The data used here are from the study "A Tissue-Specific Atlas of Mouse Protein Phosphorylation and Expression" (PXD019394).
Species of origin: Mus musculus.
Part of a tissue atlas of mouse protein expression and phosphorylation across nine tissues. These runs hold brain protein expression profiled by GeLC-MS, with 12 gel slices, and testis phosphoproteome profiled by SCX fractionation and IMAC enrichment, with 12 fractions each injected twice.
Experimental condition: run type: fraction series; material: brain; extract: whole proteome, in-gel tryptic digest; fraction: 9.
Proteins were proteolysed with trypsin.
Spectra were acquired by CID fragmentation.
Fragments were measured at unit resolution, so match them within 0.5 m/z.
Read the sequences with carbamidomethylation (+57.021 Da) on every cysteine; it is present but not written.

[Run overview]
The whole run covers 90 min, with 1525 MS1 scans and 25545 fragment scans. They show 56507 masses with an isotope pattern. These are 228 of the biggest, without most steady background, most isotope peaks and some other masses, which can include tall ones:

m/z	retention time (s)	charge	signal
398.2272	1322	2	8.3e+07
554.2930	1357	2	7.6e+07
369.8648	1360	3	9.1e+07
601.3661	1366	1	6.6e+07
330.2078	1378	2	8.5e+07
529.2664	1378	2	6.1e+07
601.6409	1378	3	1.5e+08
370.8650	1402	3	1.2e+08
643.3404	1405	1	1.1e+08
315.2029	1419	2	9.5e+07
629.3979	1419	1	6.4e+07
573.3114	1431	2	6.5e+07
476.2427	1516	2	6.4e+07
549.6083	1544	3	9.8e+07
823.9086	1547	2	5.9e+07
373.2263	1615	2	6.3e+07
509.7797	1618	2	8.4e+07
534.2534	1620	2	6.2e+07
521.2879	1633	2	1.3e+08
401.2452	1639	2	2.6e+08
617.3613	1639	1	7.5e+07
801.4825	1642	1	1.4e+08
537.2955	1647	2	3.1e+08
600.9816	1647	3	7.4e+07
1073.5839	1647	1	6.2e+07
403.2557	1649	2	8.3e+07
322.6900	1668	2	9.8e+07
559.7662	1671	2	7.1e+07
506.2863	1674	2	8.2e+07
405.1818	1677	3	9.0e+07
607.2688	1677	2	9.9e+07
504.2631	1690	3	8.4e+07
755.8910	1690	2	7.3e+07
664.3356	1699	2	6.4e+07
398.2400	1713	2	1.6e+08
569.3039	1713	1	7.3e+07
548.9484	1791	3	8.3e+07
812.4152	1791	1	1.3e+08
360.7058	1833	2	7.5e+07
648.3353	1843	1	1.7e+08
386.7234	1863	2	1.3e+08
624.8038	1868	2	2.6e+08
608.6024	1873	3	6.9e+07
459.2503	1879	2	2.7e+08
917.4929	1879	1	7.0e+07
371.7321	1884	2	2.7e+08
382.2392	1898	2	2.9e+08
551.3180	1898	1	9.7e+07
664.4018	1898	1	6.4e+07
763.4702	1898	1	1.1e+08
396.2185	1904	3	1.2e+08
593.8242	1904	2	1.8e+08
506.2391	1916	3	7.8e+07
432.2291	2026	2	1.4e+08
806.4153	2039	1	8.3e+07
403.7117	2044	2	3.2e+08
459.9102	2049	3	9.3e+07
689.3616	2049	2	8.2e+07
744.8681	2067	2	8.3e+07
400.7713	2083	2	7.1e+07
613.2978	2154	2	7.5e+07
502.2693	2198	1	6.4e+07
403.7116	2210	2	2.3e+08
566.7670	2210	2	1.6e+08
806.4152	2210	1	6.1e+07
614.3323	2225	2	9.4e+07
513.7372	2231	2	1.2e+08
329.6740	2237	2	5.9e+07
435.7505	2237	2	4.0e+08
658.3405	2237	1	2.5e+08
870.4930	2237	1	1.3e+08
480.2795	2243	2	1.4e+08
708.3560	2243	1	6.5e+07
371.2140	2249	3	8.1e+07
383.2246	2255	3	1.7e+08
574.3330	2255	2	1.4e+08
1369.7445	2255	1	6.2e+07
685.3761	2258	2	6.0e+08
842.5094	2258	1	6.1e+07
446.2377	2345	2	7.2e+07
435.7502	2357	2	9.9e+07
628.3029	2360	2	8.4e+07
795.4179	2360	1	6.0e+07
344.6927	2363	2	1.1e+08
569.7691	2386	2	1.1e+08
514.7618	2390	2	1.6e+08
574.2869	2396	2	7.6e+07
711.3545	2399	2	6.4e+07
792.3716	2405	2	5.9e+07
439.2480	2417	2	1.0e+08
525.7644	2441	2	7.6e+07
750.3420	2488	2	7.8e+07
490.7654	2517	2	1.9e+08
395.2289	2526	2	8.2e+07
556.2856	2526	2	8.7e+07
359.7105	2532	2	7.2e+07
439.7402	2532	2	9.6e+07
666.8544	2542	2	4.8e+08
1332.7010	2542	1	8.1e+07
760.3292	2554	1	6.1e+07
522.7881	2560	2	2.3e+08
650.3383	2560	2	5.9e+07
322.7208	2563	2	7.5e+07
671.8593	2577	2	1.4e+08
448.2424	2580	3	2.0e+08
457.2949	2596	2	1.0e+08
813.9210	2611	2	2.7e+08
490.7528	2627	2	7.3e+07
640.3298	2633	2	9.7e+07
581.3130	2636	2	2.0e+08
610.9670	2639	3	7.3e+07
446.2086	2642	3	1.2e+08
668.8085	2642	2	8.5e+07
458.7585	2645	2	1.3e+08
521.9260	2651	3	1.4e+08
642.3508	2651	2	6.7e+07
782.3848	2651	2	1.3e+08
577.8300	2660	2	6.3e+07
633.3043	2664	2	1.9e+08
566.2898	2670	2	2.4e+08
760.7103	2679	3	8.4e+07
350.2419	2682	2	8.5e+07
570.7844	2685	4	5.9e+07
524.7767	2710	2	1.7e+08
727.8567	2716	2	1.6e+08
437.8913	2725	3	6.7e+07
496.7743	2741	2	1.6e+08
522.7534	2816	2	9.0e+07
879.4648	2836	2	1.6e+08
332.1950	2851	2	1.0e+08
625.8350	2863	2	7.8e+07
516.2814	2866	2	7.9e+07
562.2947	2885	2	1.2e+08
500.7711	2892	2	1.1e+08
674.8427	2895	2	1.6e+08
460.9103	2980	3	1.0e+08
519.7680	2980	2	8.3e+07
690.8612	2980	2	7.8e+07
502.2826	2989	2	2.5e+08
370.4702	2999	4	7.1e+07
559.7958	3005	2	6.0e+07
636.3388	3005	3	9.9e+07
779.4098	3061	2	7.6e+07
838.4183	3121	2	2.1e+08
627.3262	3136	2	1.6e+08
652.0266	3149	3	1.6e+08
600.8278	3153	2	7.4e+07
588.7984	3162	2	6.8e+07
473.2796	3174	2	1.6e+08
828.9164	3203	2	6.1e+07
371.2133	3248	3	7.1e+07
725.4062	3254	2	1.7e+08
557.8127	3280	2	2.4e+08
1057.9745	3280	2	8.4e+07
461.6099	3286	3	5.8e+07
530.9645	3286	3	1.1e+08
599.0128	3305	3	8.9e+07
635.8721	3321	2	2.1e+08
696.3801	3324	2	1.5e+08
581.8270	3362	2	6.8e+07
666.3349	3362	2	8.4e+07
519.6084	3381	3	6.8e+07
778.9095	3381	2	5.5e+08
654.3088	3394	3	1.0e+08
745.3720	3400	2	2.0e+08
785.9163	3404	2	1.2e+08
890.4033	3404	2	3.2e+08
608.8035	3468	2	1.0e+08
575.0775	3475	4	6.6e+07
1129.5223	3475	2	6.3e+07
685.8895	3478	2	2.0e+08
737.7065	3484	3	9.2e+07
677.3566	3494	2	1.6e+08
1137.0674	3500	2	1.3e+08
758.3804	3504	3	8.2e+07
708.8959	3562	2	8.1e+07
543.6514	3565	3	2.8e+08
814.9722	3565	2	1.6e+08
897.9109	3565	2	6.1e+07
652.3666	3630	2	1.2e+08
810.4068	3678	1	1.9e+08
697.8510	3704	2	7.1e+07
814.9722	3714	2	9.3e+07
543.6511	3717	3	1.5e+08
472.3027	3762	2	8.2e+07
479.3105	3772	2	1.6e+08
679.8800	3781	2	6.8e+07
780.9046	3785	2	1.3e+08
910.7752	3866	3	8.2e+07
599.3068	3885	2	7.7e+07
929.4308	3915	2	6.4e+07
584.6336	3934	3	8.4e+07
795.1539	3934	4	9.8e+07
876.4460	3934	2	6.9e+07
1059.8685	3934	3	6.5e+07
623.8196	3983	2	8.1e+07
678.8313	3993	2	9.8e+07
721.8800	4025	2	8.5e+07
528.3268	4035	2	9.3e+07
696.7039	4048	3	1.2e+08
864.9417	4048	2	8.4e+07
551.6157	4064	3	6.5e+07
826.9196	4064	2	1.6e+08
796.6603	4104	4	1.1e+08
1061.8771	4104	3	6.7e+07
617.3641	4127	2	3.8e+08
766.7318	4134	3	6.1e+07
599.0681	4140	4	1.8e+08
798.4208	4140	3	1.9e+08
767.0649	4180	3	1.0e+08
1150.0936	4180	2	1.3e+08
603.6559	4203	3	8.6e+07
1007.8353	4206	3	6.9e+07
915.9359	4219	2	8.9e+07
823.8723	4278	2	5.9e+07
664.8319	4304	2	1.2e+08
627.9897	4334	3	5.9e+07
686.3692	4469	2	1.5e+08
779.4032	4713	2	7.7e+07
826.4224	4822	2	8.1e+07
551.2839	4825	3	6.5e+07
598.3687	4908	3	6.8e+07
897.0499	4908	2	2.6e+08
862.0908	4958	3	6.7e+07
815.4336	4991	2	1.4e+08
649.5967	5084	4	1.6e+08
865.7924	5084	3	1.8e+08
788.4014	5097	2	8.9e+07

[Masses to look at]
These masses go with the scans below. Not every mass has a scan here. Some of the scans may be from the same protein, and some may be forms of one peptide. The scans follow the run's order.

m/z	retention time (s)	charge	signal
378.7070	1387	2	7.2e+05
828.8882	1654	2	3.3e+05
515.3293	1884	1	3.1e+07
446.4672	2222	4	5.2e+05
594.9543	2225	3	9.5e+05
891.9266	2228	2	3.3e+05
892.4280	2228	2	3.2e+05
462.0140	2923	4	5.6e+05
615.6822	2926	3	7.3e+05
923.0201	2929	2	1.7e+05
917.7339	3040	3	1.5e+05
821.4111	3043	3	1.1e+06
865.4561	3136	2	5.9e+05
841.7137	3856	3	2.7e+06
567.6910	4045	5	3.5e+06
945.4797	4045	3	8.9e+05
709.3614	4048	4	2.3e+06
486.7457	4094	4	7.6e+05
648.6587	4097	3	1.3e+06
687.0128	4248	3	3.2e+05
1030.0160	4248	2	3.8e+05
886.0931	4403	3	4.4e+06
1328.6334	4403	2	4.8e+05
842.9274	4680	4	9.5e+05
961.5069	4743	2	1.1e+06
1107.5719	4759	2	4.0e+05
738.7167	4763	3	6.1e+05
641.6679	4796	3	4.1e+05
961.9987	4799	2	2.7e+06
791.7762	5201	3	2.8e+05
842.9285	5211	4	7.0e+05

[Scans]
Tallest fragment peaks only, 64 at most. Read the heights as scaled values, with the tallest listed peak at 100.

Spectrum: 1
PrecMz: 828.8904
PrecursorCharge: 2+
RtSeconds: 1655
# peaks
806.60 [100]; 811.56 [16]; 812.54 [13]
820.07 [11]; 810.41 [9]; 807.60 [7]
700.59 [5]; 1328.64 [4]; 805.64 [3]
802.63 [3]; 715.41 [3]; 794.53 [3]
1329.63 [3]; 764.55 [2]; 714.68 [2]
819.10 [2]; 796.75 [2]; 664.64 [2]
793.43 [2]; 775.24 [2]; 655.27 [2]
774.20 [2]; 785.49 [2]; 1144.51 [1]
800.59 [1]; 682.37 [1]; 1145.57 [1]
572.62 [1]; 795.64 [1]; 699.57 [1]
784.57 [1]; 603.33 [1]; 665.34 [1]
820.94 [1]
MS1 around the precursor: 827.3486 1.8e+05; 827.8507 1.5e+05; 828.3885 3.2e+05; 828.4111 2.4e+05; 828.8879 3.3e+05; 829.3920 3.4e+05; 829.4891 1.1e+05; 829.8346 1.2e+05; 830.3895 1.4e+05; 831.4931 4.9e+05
Peptide call: EKAPSPEAEDEEVAR
How sure: 90%
Labelled peaks: 700.59 = y13^2, 764.55 = y14^2, 810.41 = b8, 820.07 = precursor-H2O^2, 1328.64 = y12, 1329.63 = y12+i

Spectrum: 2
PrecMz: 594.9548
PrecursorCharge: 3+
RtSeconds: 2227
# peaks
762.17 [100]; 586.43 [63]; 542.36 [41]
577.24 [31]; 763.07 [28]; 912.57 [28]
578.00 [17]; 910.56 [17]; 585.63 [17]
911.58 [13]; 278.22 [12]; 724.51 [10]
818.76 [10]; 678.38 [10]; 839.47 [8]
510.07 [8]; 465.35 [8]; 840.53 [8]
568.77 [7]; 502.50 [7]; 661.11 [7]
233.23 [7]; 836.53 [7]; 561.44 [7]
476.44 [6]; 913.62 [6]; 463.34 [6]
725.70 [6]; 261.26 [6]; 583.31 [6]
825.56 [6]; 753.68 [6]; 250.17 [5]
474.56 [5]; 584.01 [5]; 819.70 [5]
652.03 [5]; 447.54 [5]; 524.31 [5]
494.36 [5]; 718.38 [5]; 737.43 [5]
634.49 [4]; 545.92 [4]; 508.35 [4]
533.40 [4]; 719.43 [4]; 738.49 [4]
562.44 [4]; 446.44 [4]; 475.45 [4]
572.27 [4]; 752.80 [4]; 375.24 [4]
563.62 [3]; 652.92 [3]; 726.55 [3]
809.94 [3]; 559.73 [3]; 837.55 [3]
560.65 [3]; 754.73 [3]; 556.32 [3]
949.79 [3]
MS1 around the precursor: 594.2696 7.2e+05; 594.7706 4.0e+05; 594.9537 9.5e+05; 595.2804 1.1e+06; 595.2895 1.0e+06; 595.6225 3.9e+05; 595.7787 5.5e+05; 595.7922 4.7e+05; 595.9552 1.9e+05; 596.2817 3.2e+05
Peptide call: FLSDHPHLVCEETAK
How sure: 99%
Labelled peaks: 233.23 = a2, 261.26 = b2, 463.34 = b4, 577.24 = y5, 718.38 = y12^2, 737.43 = y6, 762.17 = y13^2, 818.76 = y14^2 or b14^2, 836.53 = y7, 837.55 = y7+i

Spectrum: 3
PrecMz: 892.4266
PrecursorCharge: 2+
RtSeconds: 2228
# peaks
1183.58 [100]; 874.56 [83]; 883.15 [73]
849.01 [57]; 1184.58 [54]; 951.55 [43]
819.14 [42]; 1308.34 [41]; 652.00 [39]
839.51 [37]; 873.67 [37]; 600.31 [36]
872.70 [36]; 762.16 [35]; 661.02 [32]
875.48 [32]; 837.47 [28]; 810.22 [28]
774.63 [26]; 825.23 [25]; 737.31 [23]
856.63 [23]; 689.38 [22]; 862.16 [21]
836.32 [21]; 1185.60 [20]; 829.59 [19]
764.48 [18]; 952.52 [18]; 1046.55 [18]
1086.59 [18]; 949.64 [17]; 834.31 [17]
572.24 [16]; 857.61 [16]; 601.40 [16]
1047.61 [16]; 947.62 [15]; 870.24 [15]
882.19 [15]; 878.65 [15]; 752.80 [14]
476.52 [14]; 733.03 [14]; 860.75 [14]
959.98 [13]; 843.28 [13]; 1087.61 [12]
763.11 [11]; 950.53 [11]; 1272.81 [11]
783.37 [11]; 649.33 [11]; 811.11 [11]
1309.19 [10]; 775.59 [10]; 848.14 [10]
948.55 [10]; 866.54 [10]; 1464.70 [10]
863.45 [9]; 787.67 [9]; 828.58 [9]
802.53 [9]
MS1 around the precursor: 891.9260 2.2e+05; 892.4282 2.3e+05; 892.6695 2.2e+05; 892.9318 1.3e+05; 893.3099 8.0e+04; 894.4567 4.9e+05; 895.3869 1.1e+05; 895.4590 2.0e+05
Peptide call: FLSDHPHLVCEETAK as its M+1 isotope
How sure: 99%
Labelled peaks: 572.24 = a5, 600.31 = b5, 601.40 = b5+i, 661.02 = y11^2, 737.31 = y6, 762.16 = y13^2, 834.31 = b7, 836.32 = y7, 883.15 = precursor-H2O^2, 947.62 = b8, 948.55 = b8+i, 949.64 = y8, 950.53 = y8+i, 1046.55 = b9, 1086.59 = y9, 1087.61 = y9+i, 1183.58 = y10, 1184.58 = y10+i, 1464.70 = b12

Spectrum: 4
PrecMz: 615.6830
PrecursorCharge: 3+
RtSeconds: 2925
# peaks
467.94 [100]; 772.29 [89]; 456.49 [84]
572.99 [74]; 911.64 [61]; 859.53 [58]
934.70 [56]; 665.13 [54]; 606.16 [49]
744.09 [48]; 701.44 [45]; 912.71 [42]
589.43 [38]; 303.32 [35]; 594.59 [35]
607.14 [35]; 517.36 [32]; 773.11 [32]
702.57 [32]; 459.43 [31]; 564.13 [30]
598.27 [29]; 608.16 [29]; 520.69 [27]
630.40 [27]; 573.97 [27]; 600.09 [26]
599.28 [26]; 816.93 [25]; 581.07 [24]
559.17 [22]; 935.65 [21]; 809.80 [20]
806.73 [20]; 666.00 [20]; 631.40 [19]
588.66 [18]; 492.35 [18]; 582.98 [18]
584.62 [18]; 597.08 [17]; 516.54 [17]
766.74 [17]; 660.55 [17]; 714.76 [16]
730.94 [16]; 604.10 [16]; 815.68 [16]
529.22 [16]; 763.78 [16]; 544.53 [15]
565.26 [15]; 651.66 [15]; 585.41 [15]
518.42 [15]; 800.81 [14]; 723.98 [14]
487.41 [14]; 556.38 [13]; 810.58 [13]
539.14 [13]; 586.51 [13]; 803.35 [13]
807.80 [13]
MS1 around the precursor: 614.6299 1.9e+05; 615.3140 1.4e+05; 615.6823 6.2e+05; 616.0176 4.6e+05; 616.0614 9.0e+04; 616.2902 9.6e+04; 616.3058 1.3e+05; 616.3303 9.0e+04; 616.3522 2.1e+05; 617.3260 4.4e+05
Peptide call: KVAAGHELQPLAIVDQR
How sure: 99%
Labelled peaks: 303.32 = y2, 456.49 = y8^2, 467.94 = b9^2, 516.54 = b10^2 or y14^3, 517.36 = y4, 518.42 = y4+i, 520.69 = y9^2, 572.99 = b11^2, 630.40 = y5, 665.13 = b13^2, 701.44 = y6, 714.76 = b14^2, 772.29 = b15^2, 809.80 = y15^2, 911.64 = y8, 912.71 = y8+i, 934.70 = b9, 935.65 = b9+i

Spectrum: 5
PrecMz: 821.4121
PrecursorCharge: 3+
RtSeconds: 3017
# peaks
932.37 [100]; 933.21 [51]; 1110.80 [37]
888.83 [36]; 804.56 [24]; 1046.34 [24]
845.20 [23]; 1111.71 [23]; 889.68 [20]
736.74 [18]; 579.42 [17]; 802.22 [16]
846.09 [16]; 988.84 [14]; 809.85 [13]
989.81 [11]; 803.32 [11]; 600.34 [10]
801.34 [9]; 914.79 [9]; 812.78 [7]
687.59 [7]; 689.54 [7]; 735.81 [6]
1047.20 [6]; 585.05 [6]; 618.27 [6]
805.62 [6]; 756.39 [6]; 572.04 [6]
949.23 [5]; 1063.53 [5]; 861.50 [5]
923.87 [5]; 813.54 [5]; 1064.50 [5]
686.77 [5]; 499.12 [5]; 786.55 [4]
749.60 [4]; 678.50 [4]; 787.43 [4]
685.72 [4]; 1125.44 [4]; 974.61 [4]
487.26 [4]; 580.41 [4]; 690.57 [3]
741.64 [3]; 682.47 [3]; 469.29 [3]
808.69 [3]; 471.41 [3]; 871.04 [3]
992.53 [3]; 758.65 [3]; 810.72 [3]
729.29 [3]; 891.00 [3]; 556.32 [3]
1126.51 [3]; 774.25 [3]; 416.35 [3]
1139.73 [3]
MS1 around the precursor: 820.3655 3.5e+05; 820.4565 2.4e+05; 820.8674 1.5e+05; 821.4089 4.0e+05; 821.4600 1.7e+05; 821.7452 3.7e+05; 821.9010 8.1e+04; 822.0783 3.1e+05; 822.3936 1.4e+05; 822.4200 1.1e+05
Peptide call: LEEDISSSMTNSTAASRPPVTLR
How sure: 99%
Labelled peaks: 487.26 = b4, 600.34 = b5, 682.47 = y6, 756.39 = b7-H2O, 774.25 = b7, 801.34 = y15^2, 845.20 = y16^2, 861.50 = b8, 888.83 = y17^2, 891.00 = b17^2, 932.37 = y18^2, 988.84 = y19^2, 992.53 = b9, 1046.34 = y20^2, 1110.80 = y21^2

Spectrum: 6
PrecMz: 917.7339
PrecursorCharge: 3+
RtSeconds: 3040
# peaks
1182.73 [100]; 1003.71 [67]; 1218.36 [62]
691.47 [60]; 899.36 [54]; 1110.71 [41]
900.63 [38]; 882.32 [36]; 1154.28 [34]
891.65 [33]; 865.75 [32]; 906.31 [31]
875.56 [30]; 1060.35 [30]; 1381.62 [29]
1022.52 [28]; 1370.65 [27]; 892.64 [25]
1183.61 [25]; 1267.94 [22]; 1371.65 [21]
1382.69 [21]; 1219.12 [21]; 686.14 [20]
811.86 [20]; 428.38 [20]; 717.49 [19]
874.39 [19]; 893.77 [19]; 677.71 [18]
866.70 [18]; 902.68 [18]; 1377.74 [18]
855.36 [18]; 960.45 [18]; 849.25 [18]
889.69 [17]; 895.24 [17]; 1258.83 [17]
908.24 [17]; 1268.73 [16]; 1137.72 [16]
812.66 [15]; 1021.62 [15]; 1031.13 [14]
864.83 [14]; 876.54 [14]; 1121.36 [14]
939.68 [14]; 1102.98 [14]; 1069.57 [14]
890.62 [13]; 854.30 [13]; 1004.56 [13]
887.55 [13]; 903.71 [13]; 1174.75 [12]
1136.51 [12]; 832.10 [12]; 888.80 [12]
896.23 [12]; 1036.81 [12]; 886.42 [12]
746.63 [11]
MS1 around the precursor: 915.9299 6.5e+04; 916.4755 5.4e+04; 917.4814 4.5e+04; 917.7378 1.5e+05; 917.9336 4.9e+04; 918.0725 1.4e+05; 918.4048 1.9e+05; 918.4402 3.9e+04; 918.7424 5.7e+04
Peptide call: MGQAGSTISNSHAQPFDFPDDSQN(+0.98)AK
How sure: 25%
Alternatives: MGQAGSTISN(+0.98)SHAQPFDFPDDSQNAK (confidence 15%); MGQAGSTISNSHAQPFDFPDDSQ(+0.98)NAK (confidence 10%); MGQAGSTISNSHAQ(+0.98)PFDFPDDSQNAK (confidence 5%)
Labelled peaks under the best match: 686.14 = b14^2, 691.47 = y12^2, 855.36 = y24^3, 865.75 = b17^2, 874.39 = y25^3, 875.56 = y8, 876.54 = y8+i, 1003.71 = y18^2, 1022.52 = y9, 1060.35 = y19^2, 1110.71 = y20^2, 1137.72 = y10 or b22-NH3^2, 1154.28 = y21^2, 1182.73 = y22^2, 1218.36 = y23^2, 1267.94 = b24^2, 1370.65 = b14, 1371.65 = b14+i, 1381.62 = y12, 1382.69 = y12+i

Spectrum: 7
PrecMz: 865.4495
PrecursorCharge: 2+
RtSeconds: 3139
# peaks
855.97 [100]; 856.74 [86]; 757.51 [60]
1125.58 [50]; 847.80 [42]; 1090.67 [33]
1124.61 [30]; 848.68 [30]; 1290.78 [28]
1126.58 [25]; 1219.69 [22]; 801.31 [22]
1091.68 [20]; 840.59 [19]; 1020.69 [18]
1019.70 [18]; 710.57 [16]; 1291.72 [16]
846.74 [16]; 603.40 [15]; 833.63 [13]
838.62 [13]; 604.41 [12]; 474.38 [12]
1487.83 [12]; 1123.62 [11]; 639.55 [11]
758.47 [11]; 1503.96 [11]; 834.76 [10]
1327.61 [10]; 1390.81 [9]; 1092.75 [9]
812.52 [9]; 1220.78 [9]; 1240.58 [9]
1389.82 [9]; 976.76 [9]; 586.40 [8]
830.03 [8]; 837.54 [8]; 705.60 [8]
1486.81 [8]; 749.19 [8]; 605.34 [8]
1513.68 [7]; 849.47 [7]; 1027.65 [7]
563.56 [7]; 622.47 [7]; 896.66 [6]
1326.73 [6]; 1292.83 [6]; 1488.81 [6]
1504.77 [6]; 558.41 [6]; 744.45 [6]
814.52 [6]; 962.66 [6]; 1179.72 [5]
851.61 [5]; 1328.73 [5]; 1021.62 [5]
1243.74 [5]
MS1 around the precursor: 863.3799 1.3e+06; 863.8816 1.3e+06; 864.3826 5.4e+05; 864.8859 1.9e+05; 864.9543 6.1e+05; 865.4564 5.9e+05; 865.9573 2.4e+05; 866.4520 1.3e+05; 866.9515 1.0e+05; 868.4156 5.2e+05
Peptide call: KPNVAEAGEQFAQLAR as its M+1 isotope
How sure: 60%
Alternatives: KPN(+0.98)VAEAGEQFAQLAR (confidence 20%); KPNVAEAGEQ(+0.98)FAQLAR (confidence 10%)
Labelled peaks under the best match: 558.41 = y5, 586.40 = b11^2, 622.47 = b6-NH3, 639.55 = b6, 705.60 = y6, 710.57 = b7, 801.31 = y15^2, 833.63 = y7, 855.97 = precursor-H2O^2, 896.66 = b9, 962.66 = y8, 1019.70 = y9, 1090.67 = y10, 1091.68 = y10+i, 1219.69 = y11, 1220.78 = y11+i, 1290.78 = y12, 1291.72 = y12+i, 1389.82 = y13, 1390.81 = y13+i, 1486.81 = y14-NH3, 1503.96 = y14, 1504.77 = y14+i

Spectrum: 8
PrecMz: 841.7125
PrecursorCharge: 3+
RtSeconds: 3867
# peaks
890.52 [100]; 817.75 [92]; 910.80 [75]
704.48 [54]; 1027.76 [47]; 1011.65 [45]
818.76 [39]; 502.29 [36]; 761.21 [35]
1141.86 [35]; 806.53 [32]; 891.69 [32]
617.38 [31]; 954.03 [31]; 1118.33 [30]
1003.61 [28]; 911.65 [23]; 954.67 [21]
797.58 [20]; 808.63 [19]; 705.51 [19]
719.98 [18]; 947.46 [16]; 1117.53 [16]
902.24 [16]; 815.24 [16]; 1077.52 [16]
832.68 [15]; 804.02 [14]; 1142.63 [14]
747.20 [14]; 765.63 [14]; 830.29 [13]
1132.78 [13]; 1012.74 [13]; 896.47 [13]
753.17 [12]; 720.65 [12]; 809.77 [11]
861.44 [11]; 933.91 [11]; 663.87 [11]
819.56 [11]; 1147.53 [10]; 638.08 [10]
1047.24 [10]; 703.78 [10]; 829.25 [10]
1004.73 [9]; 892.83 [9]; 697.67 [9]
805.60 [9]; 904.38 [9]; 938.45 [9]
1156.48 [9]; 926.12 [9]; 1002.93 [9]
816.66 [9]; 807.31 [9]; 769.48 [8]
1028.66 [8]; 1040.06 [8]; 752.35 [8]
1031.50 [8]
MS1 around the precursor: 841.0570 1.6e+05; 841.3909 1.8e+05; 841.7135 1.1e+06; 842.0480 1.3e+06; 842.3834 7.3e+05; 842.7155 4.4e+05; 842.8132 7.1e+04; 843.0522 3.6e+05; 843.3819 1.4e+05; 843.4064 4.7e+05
Peptide call: unassigned

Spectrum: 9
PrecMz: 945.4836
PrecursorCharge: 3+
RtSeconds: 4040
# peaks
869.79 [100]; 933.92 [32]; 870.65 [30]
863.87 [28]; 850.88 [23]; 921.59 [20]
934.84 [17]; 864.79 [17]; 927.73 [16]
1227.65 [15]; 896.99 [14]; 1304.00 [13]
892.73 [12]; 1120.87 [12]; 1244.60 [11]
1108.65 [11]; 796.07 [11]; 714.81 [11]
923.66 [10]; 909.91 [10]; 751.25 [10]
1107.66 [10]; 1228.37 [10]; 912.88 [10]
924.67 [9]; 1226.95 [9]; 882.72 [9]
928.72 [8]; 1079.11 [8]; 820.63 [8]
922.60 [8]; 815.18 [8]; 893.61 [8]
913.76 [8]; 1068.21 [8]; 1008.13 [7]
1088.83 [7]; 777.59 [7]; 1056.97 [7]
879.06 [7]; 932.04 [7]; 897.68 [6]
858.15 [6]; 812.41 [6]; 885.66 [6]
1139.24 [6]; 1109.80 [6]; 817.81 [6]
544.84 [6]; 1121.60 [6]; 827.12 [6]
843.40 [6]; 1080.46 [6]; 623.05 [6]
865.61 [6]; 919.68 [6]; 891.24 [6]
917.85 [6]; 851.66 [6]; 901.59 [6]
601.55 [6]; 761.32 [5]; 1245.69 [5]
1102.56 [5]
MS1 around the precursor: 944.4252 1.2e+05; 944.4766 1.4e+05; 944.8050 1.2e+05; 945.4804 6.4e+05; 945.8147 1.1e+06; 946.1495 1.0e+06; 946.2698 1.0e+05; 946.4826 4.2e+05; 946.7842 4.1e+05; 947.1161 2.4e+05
Peptide call: VEGPPDKEVHLILYHWTHSFSSQK
How sure: 99%
Labelled peaks: 601.55 = b11^2, 714.81 = b13^2, 796.07 = b14^2, 817.81 = y13^2, 820.63 = y7, 850.88 = y21^3, 869.79 = y22^3, 896.99 = b23^3, 912.88 = y23^3, 921.59 = y8, 922.60 = y8+i, 923.66 = a9, 1008.13 = b17^2, 1088.83 = b10, 1107.66 = y9, 1120.87 = y18^2, 1226.95 = y20^2, 1227.65 = y10-NH3, 1228.37 = b21-H2O^2, 1244.60 = y10, 1245.69 = y10+i, 1304.00 = y22^2

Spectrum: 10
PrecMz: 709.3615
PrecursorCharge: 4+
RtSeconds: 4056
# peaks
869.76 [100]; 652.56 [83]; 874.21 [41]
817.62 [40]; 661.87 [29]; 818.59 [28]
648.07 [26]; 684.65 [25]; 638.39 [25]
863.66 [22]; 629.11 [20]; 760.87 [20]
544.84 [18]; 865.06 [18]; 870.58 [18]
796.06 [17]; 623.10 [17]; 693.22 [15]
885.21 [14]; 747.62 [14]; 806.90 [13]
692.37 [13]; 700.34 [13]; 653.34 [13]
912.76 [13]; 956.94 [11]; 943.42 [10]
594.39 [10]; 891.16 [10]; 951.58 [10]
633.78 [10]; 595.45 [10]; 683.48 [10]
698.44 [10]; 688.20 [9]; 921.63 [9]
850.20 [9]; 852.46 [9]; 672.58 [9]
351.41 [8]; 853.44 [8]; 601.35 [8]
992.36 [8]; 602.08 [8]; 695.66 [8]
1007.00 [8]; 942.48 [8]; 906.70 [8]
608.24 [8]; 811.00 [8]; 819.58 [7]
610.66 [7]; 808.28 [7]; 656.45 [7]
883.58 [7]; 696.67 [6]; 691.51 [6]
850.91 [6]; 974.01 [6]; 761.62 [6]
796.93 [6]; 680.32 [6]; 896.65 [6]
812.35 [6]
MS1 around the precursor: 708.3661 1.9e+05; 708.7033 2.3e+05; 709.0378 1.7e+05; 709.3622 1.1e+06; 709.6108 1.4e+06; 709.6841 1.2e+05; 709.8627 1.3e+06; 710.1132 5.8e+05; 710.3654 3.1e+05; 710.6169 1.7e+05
The same neutral mass as scan 9, in a different charge state and at about the same time. Recurring here: that scan's b11^2, b14^2, y8, y13^2 and y22^3.
Peptide call: VEGPPDKEVHLILYHWTHSFSSQK
How sure: 99%
Labelled peaks: 544.84 = b10^2, 601.35 = b11^2, 683.48 = y6, 760.87 = y12^2, 796.06 = b14^2, 817.62 = y13^2, 852.46 = b8, 869.76 = y22^3, 874.21 = y14^2, 921.63 = y8, 942.48 = y15^2, 951.58 = b9, 992.36 = y16^2

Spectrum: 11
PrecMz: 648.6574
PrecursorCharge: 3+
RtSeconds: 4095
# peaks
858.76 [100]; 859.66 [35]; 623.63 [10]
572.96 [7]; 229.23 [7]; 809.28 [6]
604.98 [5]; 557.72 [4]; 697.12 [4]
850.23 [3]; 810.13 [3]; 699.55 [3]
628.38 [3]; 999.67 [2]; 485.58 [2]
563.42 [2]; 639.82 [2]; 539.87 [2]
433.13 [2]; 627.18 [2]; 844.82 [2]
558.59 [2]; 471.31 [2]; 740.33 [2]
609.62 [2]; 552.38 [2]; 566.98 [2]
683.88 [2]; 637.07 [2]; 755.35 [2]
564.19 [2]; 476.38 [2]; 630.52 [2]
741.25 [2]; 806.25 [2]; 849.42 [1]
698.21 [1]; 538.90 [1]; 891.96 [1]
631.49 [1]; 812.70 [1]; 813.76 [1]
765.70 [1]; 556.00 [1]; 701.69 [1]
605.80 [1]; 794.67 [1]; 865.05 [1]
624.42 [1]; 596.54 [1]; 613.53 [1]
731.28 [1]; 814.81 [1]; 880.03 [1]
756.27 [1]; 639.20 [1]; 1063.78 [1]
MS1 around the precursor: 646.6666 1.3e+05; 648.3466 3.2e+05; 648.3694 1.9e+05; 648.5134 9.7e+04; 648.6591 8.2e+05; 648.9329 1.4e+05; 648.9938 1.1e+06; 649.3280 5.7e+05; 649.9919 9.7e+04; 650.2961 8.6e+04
Peptide call: RTHN(+0.98)GESVSYLFSHVPL
How sure: 85%
Labelled peaks: 229.23 = y2, 485.58 = b9^2, 623.63 = b11^2, 697.12 = b12^2, 699.55 = y6, 858.76 = b15^2

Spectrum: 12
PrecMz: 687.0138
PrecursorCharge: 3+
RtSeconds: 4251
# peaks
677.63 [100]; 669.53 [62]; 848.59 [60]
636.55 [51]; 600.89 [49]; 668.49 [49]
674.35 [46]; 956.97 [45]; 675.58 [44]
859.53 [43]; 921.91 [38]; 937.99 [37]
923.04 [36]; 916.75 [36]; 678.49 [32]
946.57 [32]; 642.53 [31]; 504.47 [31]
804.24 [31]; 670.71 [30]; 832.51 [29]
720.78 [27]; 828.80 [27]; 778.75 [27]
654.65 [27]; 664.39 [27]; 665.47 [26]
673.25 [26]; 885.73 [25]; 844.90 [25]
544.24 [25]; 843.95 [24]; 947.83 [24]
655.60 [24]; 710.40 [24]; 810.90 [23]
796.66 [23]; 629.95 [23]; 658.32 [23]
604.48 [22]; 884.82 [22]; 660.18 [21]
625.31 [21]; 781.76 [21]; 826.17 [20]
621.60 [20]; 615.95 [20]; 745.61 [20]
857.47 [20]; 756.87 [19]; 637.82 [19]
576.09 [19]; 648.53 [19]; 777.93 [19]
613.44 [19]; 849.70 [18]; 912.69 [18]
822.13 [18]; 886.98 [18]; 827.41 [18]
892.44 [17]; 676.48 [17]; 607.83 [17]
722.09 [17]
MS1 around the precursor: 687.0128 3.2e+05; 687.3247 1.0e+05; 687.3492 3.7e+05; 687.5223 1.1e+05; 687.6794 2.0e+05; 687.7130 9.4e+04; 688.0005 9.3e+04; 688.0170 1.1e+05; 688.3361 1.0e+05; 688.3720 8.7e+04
Peptide call: SAQGCDLLQNLQNITQGAK
How sure: 90%
Labelled peaks: 504.47 = y5, 544.24 = y10^2 or b10^2, 600.89 = b11^2, 722.09 = b13^2, 778.75 = y14^2 or b14^2, 859.53 = y8, 921.91 = b17^2, 956.97 = b18^2

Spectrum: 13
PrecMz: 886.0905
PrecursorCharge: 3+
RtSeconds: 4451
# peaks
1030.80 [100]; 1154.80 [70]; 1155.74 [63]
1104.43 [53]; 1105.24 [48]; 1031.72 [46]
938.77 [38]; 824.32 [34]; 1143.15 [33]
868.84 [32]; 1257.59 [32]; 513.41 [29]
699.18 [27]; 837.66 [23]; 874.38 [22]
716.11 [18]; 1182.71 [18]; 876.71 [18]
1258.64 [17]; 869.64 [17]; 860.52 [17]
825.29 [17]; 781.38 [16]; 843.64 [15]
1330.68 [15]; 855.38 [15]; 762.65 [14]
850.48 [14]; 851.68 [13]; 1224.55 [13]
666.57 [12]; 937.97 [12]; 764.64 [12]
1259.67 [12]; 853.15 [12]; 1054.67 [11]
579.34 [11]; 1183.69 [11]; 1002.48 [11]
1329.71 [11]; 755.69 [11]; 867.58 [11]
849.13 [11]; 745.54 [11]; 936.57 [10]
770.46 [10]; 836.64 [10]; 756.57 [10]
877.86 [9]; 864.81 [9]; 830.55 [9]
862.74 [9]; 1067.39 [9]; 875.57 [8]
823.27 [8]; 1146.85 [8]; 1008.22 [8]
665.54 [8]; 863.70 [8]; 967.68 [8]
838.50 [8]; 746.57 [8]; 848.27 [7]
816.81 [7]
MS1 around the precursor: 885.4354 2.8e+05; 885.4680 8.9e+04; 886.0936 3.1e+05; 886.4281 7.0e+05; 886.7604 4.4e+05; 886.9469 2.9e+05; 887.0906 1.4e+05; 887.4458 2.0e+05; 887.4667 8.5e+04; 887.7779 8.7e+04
Peptide call: GAGYTFGQDISETFNHAN(+0.98)GLTLVSR
How sure: 90%
Labelled peaks: 579.34 = b6-H2O, 665.54 = y12^2, 716.11 = y13^2, 745.54 = y7, 824.32 = y15^2, 860.52 = y8, 937.97 = y17^2, 1002.48 = y18^2, 1030.80 = y19^2, 1104.43 = y20^2, 1154.80 = y21^2, 1182.71 = y11, 1183.69 = y11+i, 1329.71 = y12

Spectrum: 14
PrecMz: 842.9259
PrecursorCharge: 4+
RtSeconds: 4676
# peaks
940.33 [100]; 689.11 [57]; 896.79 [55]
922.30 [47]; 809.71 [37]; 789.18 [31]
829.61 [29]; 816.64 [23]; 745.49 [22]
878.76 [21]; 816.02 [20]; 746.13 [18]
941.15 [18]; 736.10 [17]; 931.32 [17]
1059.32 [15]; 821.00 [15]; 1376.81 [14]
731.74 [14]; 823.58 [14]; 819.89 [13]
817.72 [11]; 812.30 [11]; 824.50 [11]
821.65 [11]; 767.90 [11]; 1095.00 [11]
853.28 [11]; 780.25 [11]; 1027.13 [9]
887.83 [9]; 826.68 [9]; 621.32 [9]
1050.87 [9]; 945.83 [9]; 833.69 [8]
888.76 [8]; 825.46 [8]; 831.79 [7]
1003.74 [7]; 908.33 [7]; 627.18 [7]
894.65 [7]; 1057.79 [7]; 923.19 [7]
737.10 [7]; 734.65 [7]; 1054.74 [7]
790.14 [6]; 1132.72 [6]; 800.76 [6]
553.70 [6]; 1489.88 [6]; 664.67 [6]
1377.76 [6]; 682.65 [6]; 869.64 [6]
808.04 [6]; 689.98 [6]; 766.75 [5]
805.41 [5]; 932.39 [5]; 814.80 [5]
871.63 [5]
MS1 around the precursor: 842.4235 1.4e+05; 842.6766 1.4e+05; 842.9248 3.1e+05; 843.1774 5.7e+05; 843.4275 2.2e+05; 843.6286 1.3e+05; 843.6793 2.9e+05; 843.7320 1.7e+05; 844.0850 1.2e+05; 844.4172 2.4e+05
Peptide call: AFAMIIDKLEEDISSSM(+15.99)TN(+0.98)STAASRPPVTLR
How sure: 65%
Alternatives: AFAMIIDKLEEDISSSM(+15.99)TNSTAASRPPVTLR as its M+1 isotope (confidence 15%)
Labelled peaks under the best match: 689.11 = b12^2, 745.49 = b13^2, 789.18 = b14^2, 809.71 = y15^2, 823.58 = b15-H2O^2, 853.28 = y16^2, 896.79 = y17^2 or b25^3, 940.33 = y18^2, 945.83 = y26^3, 1003.74 = b9, 1054.74 = y20^2, 1057.79 = b19^2, 1132.72 = b10, 1376.81 = b12, 1377.76 = b12+i, 1489.88 = b13

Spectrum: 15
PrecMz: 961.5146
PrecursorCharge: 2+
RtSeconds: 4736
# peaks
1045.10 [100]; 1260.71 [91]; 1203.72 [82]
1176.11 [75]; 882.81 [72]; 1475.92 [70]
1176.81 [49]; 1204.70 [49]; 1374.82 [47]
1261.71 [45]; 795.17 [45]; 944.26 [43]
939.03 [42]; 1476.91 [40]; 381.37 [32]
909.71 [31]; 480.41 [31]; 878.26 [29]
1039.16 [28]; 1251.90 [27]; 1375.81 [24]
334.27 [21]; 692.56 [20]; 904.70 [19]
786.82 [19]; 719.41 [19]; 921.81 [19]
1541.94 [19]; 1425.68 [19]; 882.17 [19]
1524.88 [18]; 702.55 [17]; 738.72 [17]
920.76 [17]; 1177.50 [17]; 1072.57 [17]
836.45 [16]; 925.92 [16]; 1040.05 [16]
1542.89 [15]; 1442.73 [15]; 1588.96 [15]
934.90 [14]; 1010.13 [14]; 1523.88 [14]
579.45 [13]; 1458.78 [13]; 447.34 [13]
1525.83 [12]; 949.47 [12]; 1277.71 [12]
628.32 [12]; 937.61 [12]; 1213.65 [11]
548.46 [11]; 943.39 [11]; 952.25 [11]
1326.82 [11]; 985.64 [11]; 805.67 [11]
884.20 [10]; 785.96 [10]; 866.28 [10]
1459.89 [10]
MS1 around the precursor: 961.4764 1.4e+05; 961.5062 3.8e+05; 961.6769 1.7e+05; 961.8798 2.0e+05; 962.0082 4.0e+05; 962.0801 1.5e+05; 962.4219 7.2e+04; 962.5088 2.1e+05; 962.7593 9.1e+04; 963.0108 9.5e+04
Peptide call: FWITNGPDADILVVYAK
How sure: 90%
Labelled peaks: 334.27 = b2, 381.37 = y3, 447.34 = b3, 480.41 = y4, 548.46 = b4, 579.45 = y5, 692.56 = y6, 702.55 = b6-NH3, 719.41 = b6, 738.72 = y14^2, 795.17 = y15^2, 805.67 = y7, 920.76 = y8, 985.64 = b9-NH3, 1203.72 = y11, 1204.70 = y11+i, 1213.65 = b11-NH3, 1260.71 = y12, 1261.71 = y12+i, 1326.82 = b12-NH3, 1374.82 = y13, 1375.81 = y13+i, 1442.73 = b13, 1475.92 = y14, 1476.91 = y14+i, 1523.88 = b14-H2O, 1524.88 = b14-NH3, 1525.83 = b14-NH3+i, 1541.94 = b14, 1542.89 = b14+i, 1588.96 = y15

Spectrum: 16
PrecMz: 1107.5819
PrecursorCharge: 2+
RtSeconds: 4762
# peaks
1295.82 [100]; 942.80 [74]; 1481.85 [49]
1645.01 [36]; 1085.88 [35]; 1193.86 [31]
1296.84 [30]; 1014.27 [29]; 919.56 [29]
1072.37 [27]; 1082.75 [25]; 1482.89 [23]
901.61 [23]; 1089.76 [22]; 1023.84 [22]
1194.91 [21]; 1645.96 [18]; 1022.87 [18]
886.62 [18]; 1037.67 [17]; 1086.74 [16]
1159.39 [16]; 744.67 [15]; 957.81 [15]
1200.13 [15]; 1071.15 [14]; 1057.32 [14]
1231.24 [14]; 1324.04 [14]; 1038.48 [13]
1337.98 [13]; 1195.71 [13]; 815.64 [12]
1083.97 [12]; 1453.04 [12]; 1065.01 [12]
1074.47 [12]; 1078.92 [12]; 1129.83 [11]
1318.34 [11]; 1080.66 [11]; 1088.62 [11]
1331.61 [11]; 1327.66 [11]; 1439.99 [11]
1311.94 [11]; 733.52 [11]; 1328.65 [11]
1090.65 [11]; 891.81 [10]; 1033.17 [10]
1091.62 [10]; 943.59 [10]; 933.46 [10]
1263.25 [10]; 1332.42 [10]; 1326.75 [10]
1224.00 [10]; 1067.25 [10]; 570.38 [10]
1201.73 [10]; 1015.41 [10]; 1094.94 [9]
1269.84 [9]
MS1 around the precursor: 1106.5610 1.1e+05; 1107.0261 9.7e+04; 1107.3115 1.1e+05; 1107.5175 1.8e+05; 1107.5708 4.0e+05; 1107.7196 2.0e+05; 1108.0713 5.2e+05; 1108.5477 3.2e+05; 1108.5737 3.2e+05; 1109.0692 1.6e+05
Peptide call: LGCPAAYGEPLQAAASALGAAVR
How sure: 90%
Labelled peaks: 570.38 = b6, 733.52 = b7, 744.67 = y8, 815.64 = y9, 886.62 = y10, 901.61 = b9-H2O, 919.56 = b9, 942.80 = y20^2, 957.81 = y11, 1022.87 = y21^2, 1085.88 = y12, 1086.74 = y12+i, 1129.83 = b11, 1295.82 = y14, 1296.84 = y14+i, 1481.85 = y16, 1482.89 = y16+i, 1645.01 = y17, 1645.96 = y17+i

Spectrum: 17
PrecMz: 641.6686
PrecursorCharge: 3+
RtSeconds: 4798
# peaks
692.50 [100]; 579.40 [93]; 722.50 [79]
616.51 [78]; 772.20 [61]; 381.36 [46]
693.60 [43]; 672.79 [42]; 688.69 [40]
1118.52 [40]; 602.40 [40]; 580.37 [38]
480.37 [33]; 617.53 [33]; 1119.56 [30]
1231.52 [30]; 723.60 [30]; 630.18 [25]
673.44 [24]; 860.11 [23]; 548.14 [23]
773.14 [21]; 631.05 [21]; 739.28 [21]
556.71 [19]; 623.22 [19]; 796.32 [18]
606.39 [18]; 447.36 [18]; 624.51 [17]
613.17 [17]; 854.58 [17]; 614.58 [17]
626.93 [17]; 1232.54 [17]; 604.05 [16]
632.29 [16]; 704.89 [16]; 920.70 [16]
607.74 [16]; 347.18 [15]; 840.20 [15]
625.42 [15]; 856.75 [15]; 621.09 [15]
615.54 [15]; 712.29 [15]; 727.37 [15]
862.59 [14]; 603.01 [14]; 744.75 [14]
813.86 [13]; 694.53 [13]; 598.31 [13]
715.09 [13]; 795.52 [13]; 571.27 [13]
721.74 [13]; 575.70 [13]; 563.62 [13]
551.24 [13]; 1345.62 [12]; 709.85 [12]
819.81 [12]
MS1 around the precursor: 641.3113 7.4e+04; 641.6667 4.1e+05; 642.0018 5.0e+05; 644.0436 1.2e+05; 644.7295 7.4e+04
Against scan 15, the neutral mass is about 0.97 Da heavier. Shared peaks include scan 15's b3, y3, y4, y5, y6, y8 and y15^2.
Peptide call: FWITN(+0.98)GPDADILVVYAK
How sure: 95%
Labelled peaks: 381.36 = y3, 447.36 = b3, 480.37 = y4, 579.40 = y5, 580.37 = y5+i, 602.40 = y11^2, 616.51 = b11^2, 672.79 = b12^2, 688.69 = y13^2, 692.50 = y6, 693.60 = y6+i, 722.50 = b13^2, 772.20 = b14^2, 795.52 = y15^2, 920.70 = y8, 1118.52 = b10, 1119.56 = b10+i, 1231.52 = b11, 1232.54 = b11+i

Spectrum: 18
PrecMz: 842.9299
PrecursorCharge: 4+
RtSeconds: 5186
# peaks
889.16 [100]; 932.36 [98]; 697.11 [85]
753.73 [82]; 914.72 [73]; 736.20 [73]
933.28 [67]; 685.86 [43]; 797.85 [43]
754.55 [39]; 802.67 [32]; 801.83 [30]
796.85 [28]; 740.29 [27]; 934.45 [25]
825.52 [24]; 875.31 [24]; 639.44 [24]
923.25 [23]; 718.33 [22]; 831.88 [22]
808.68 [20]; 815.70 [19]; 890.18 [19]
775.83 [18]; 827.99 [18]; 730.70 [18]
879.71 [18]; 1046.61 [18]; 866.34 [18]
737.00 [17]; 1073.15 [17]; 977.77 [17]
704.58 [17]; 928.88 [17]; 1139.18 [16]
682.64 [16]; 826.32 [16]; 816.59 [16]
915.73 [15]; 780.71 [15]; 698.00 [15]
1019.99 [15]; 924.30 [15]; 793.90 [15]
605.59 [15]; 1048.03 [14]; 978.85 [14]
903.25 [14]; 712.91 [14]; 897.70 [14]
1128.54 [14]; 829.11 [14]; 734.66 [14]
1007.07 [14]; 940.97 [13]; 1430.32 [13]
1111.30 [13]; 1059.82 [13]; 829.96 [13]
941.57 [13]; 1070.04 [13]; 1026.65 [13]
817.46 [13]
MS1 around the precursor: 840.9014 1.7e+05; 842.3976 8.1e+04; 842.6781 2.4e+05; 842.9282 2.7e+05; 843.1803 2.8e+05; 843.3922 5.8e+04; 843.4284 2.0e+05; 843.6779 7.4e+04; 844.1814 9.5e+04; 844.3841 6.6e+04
Against scan 5, the neutral mass is about 906.48 Da heavier. The peaks in common include scan 5's y15^2, y17^2, y18^2, y20^2 and y21^2.
Peptide call: AFAM(+15.99)IIDKLEEDISSSMTN(+0.98)STAASRPPVTLR
How sure: 70%
Labelled peaks: 639.44 = b11^2, 685.86 = y13^2, 697.11 = b12^2, 753.73 = b13^2, 796.85 = b14^2, 801.83 = y15^2, 889.16 = y17^2, 932.36 = y18^2, 1046.61 = y20^2, 1111.30 = y21^2

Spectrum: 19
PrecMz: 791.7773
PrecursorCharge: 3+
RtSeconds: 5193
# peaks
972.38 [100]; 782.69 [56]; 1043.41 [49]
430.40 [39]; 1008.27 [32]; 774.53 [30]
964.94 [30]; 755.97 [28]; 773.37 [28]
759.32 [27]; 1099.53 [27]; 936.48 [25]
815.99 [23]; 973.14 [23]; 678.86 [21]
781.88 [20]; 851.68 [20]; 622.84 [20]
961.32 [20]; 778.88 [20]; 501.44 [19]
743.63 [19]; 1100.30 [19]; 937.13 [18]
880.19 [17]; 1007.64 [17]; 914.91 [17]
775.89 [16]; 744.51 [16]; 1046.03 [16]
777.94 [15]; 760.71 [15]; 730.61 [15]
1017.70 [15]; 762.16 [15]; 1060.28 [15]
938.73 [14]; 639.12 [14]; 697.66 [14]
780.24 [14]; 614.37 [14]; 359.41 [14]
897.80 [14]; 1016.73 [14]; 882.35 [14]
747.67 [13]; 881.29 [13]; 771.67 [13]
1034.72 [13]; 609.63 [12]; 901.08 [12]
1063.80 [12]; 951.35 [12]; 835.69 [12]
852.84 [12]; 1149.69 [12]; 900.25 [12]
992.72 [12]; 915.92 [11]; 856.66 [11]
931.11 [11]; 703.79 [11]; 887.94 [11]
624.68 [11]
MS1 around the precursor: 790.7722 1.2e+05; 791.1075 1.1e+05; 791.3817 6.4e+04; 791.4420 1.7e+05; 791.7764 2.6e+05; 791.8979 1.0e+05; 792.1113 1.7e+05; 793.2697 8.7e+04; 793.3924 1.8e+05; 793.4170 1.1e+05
Peptide call: LHLELGQPAAAAALCLELAAALR as its M+1 isotope
How sure: 90%
Labelled peaks: 359.41 = y3, 430.40 = y4, 501.44 = y5, 614.37 = y6, 743.63 = y7, 759.32 = b15^2, 774.53 = b7-NH3, 782.69 = y16-H2O^2, 856.66 = y8, 880.19 = b17^2, 972.38 = b19^2, 1007.64 = b20^2, 1016.73 = y9, 1043.41 = b21^2

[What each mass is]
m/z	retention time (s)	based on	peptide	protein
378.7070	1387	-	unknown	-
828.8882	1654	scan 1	EKAPSPEAEDEEVAR	Rdh13
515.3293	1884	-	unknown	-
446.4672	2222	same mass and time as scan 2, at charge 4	FLSDHPHLVCEETAK	Cdc37l1
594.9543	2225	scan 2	FLSDHPHLVCEETAK	Cdc37l1
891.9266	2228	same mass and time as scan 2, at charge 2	FLSDHPHLVCEETAK	Cdc37l1
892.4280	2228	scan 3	FLSDHPHLVCEETAK as its M+1 isotope	Cdc37l1
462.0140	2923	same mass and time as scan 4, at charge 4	KVAAGHELQPLAIVDQR	Gja1
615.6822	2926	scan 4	KVAAGHELQPLAIVDQR	Gja1
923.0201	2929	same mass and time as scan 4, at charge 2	KVAAGHELQPLAIVDQR	Gja1
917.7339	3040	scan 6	MGQAGSTISNSHAQPFDFPDDSQN(+0.98)AK (only a guess)	Gja1, if the peptide is right
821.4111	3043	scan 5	LEEDISSSMTNSTAASRPPVTLR	Pcbp2
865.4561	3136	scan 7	KPNVAEAGEQFAQLAR as its M+1 isotope (modification uncertain)	F8a1
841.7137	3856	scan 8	unknown	-
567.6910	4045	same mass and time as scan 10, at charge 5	VEGPPDKEVHLILYHWTHSFSSQK	Gdap1
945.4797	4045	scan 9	VEGPPDKEVHLILYHWTHSFSSQK	Gdap1
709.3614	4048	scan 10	VEGPPDKEVHLILYHWTHSFSSQK	Gdap1
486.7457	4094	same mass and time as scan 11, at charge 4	RTHN(+0.98)GESVSYLFSHVPL	Prps1 (or a close relative)
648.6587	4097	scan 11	RTHN(+0.98)GESVSYLFSHVPL	Prps1 (or a close relative)
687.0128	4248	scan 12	SAQGCDLLQNLQNITQGAK	Noct
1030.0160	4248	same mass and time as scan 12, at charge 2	SAQGCDLLQNLQNITQGAK	Noct
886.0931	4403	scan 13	GAGYTFGQDISETFNHAN(+0.98)GLTLVSR	Ppp2ca (or a close relative)
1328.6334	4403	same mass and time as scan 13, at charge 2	GAGYTFGQDISETFNHAN(+0.98)GLTLVSR	Ppp2ca (or a close relative)
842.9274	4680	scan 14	AFAMIIDKLEEDISSSM(+15.99)TN(+0.98)STAASRPPVTLR (uncertain)	Pcbp2, if the peptide is right
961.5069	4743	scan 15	FWITNGPDADILVVYAK	Ivd
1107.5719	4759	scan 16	LGCPAAYGEPLQAAASALGAAVR	F8a1
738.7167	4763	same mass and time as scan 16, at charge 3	LGCPAAYGEPLQAAASALGAAVR	F8a1
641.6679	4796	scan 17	FWITN(+0.98)GPDADILVVYAK	Ivd
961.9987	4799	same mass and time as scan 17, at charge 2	FWITN(+0.98)GPDADILVVYAK	Ivd
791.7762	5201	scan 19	LHLELGQPAAAAALCLELAAALR as its M+1 isotope	F8a1
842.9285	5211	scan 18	AFAM(+15.99)IIDKLEEDISSSMTN(+0.98)STAASRPPVTLR (uncertain)	Pcbp2, if the peptide is right

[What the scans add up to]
- Scans 7, 16 and 19: 3 peptides of 40-kDa huntingtin-associated protein (F8a1, Q00558). These scans cover residues 40-55 and 108-153 of its 381 residues.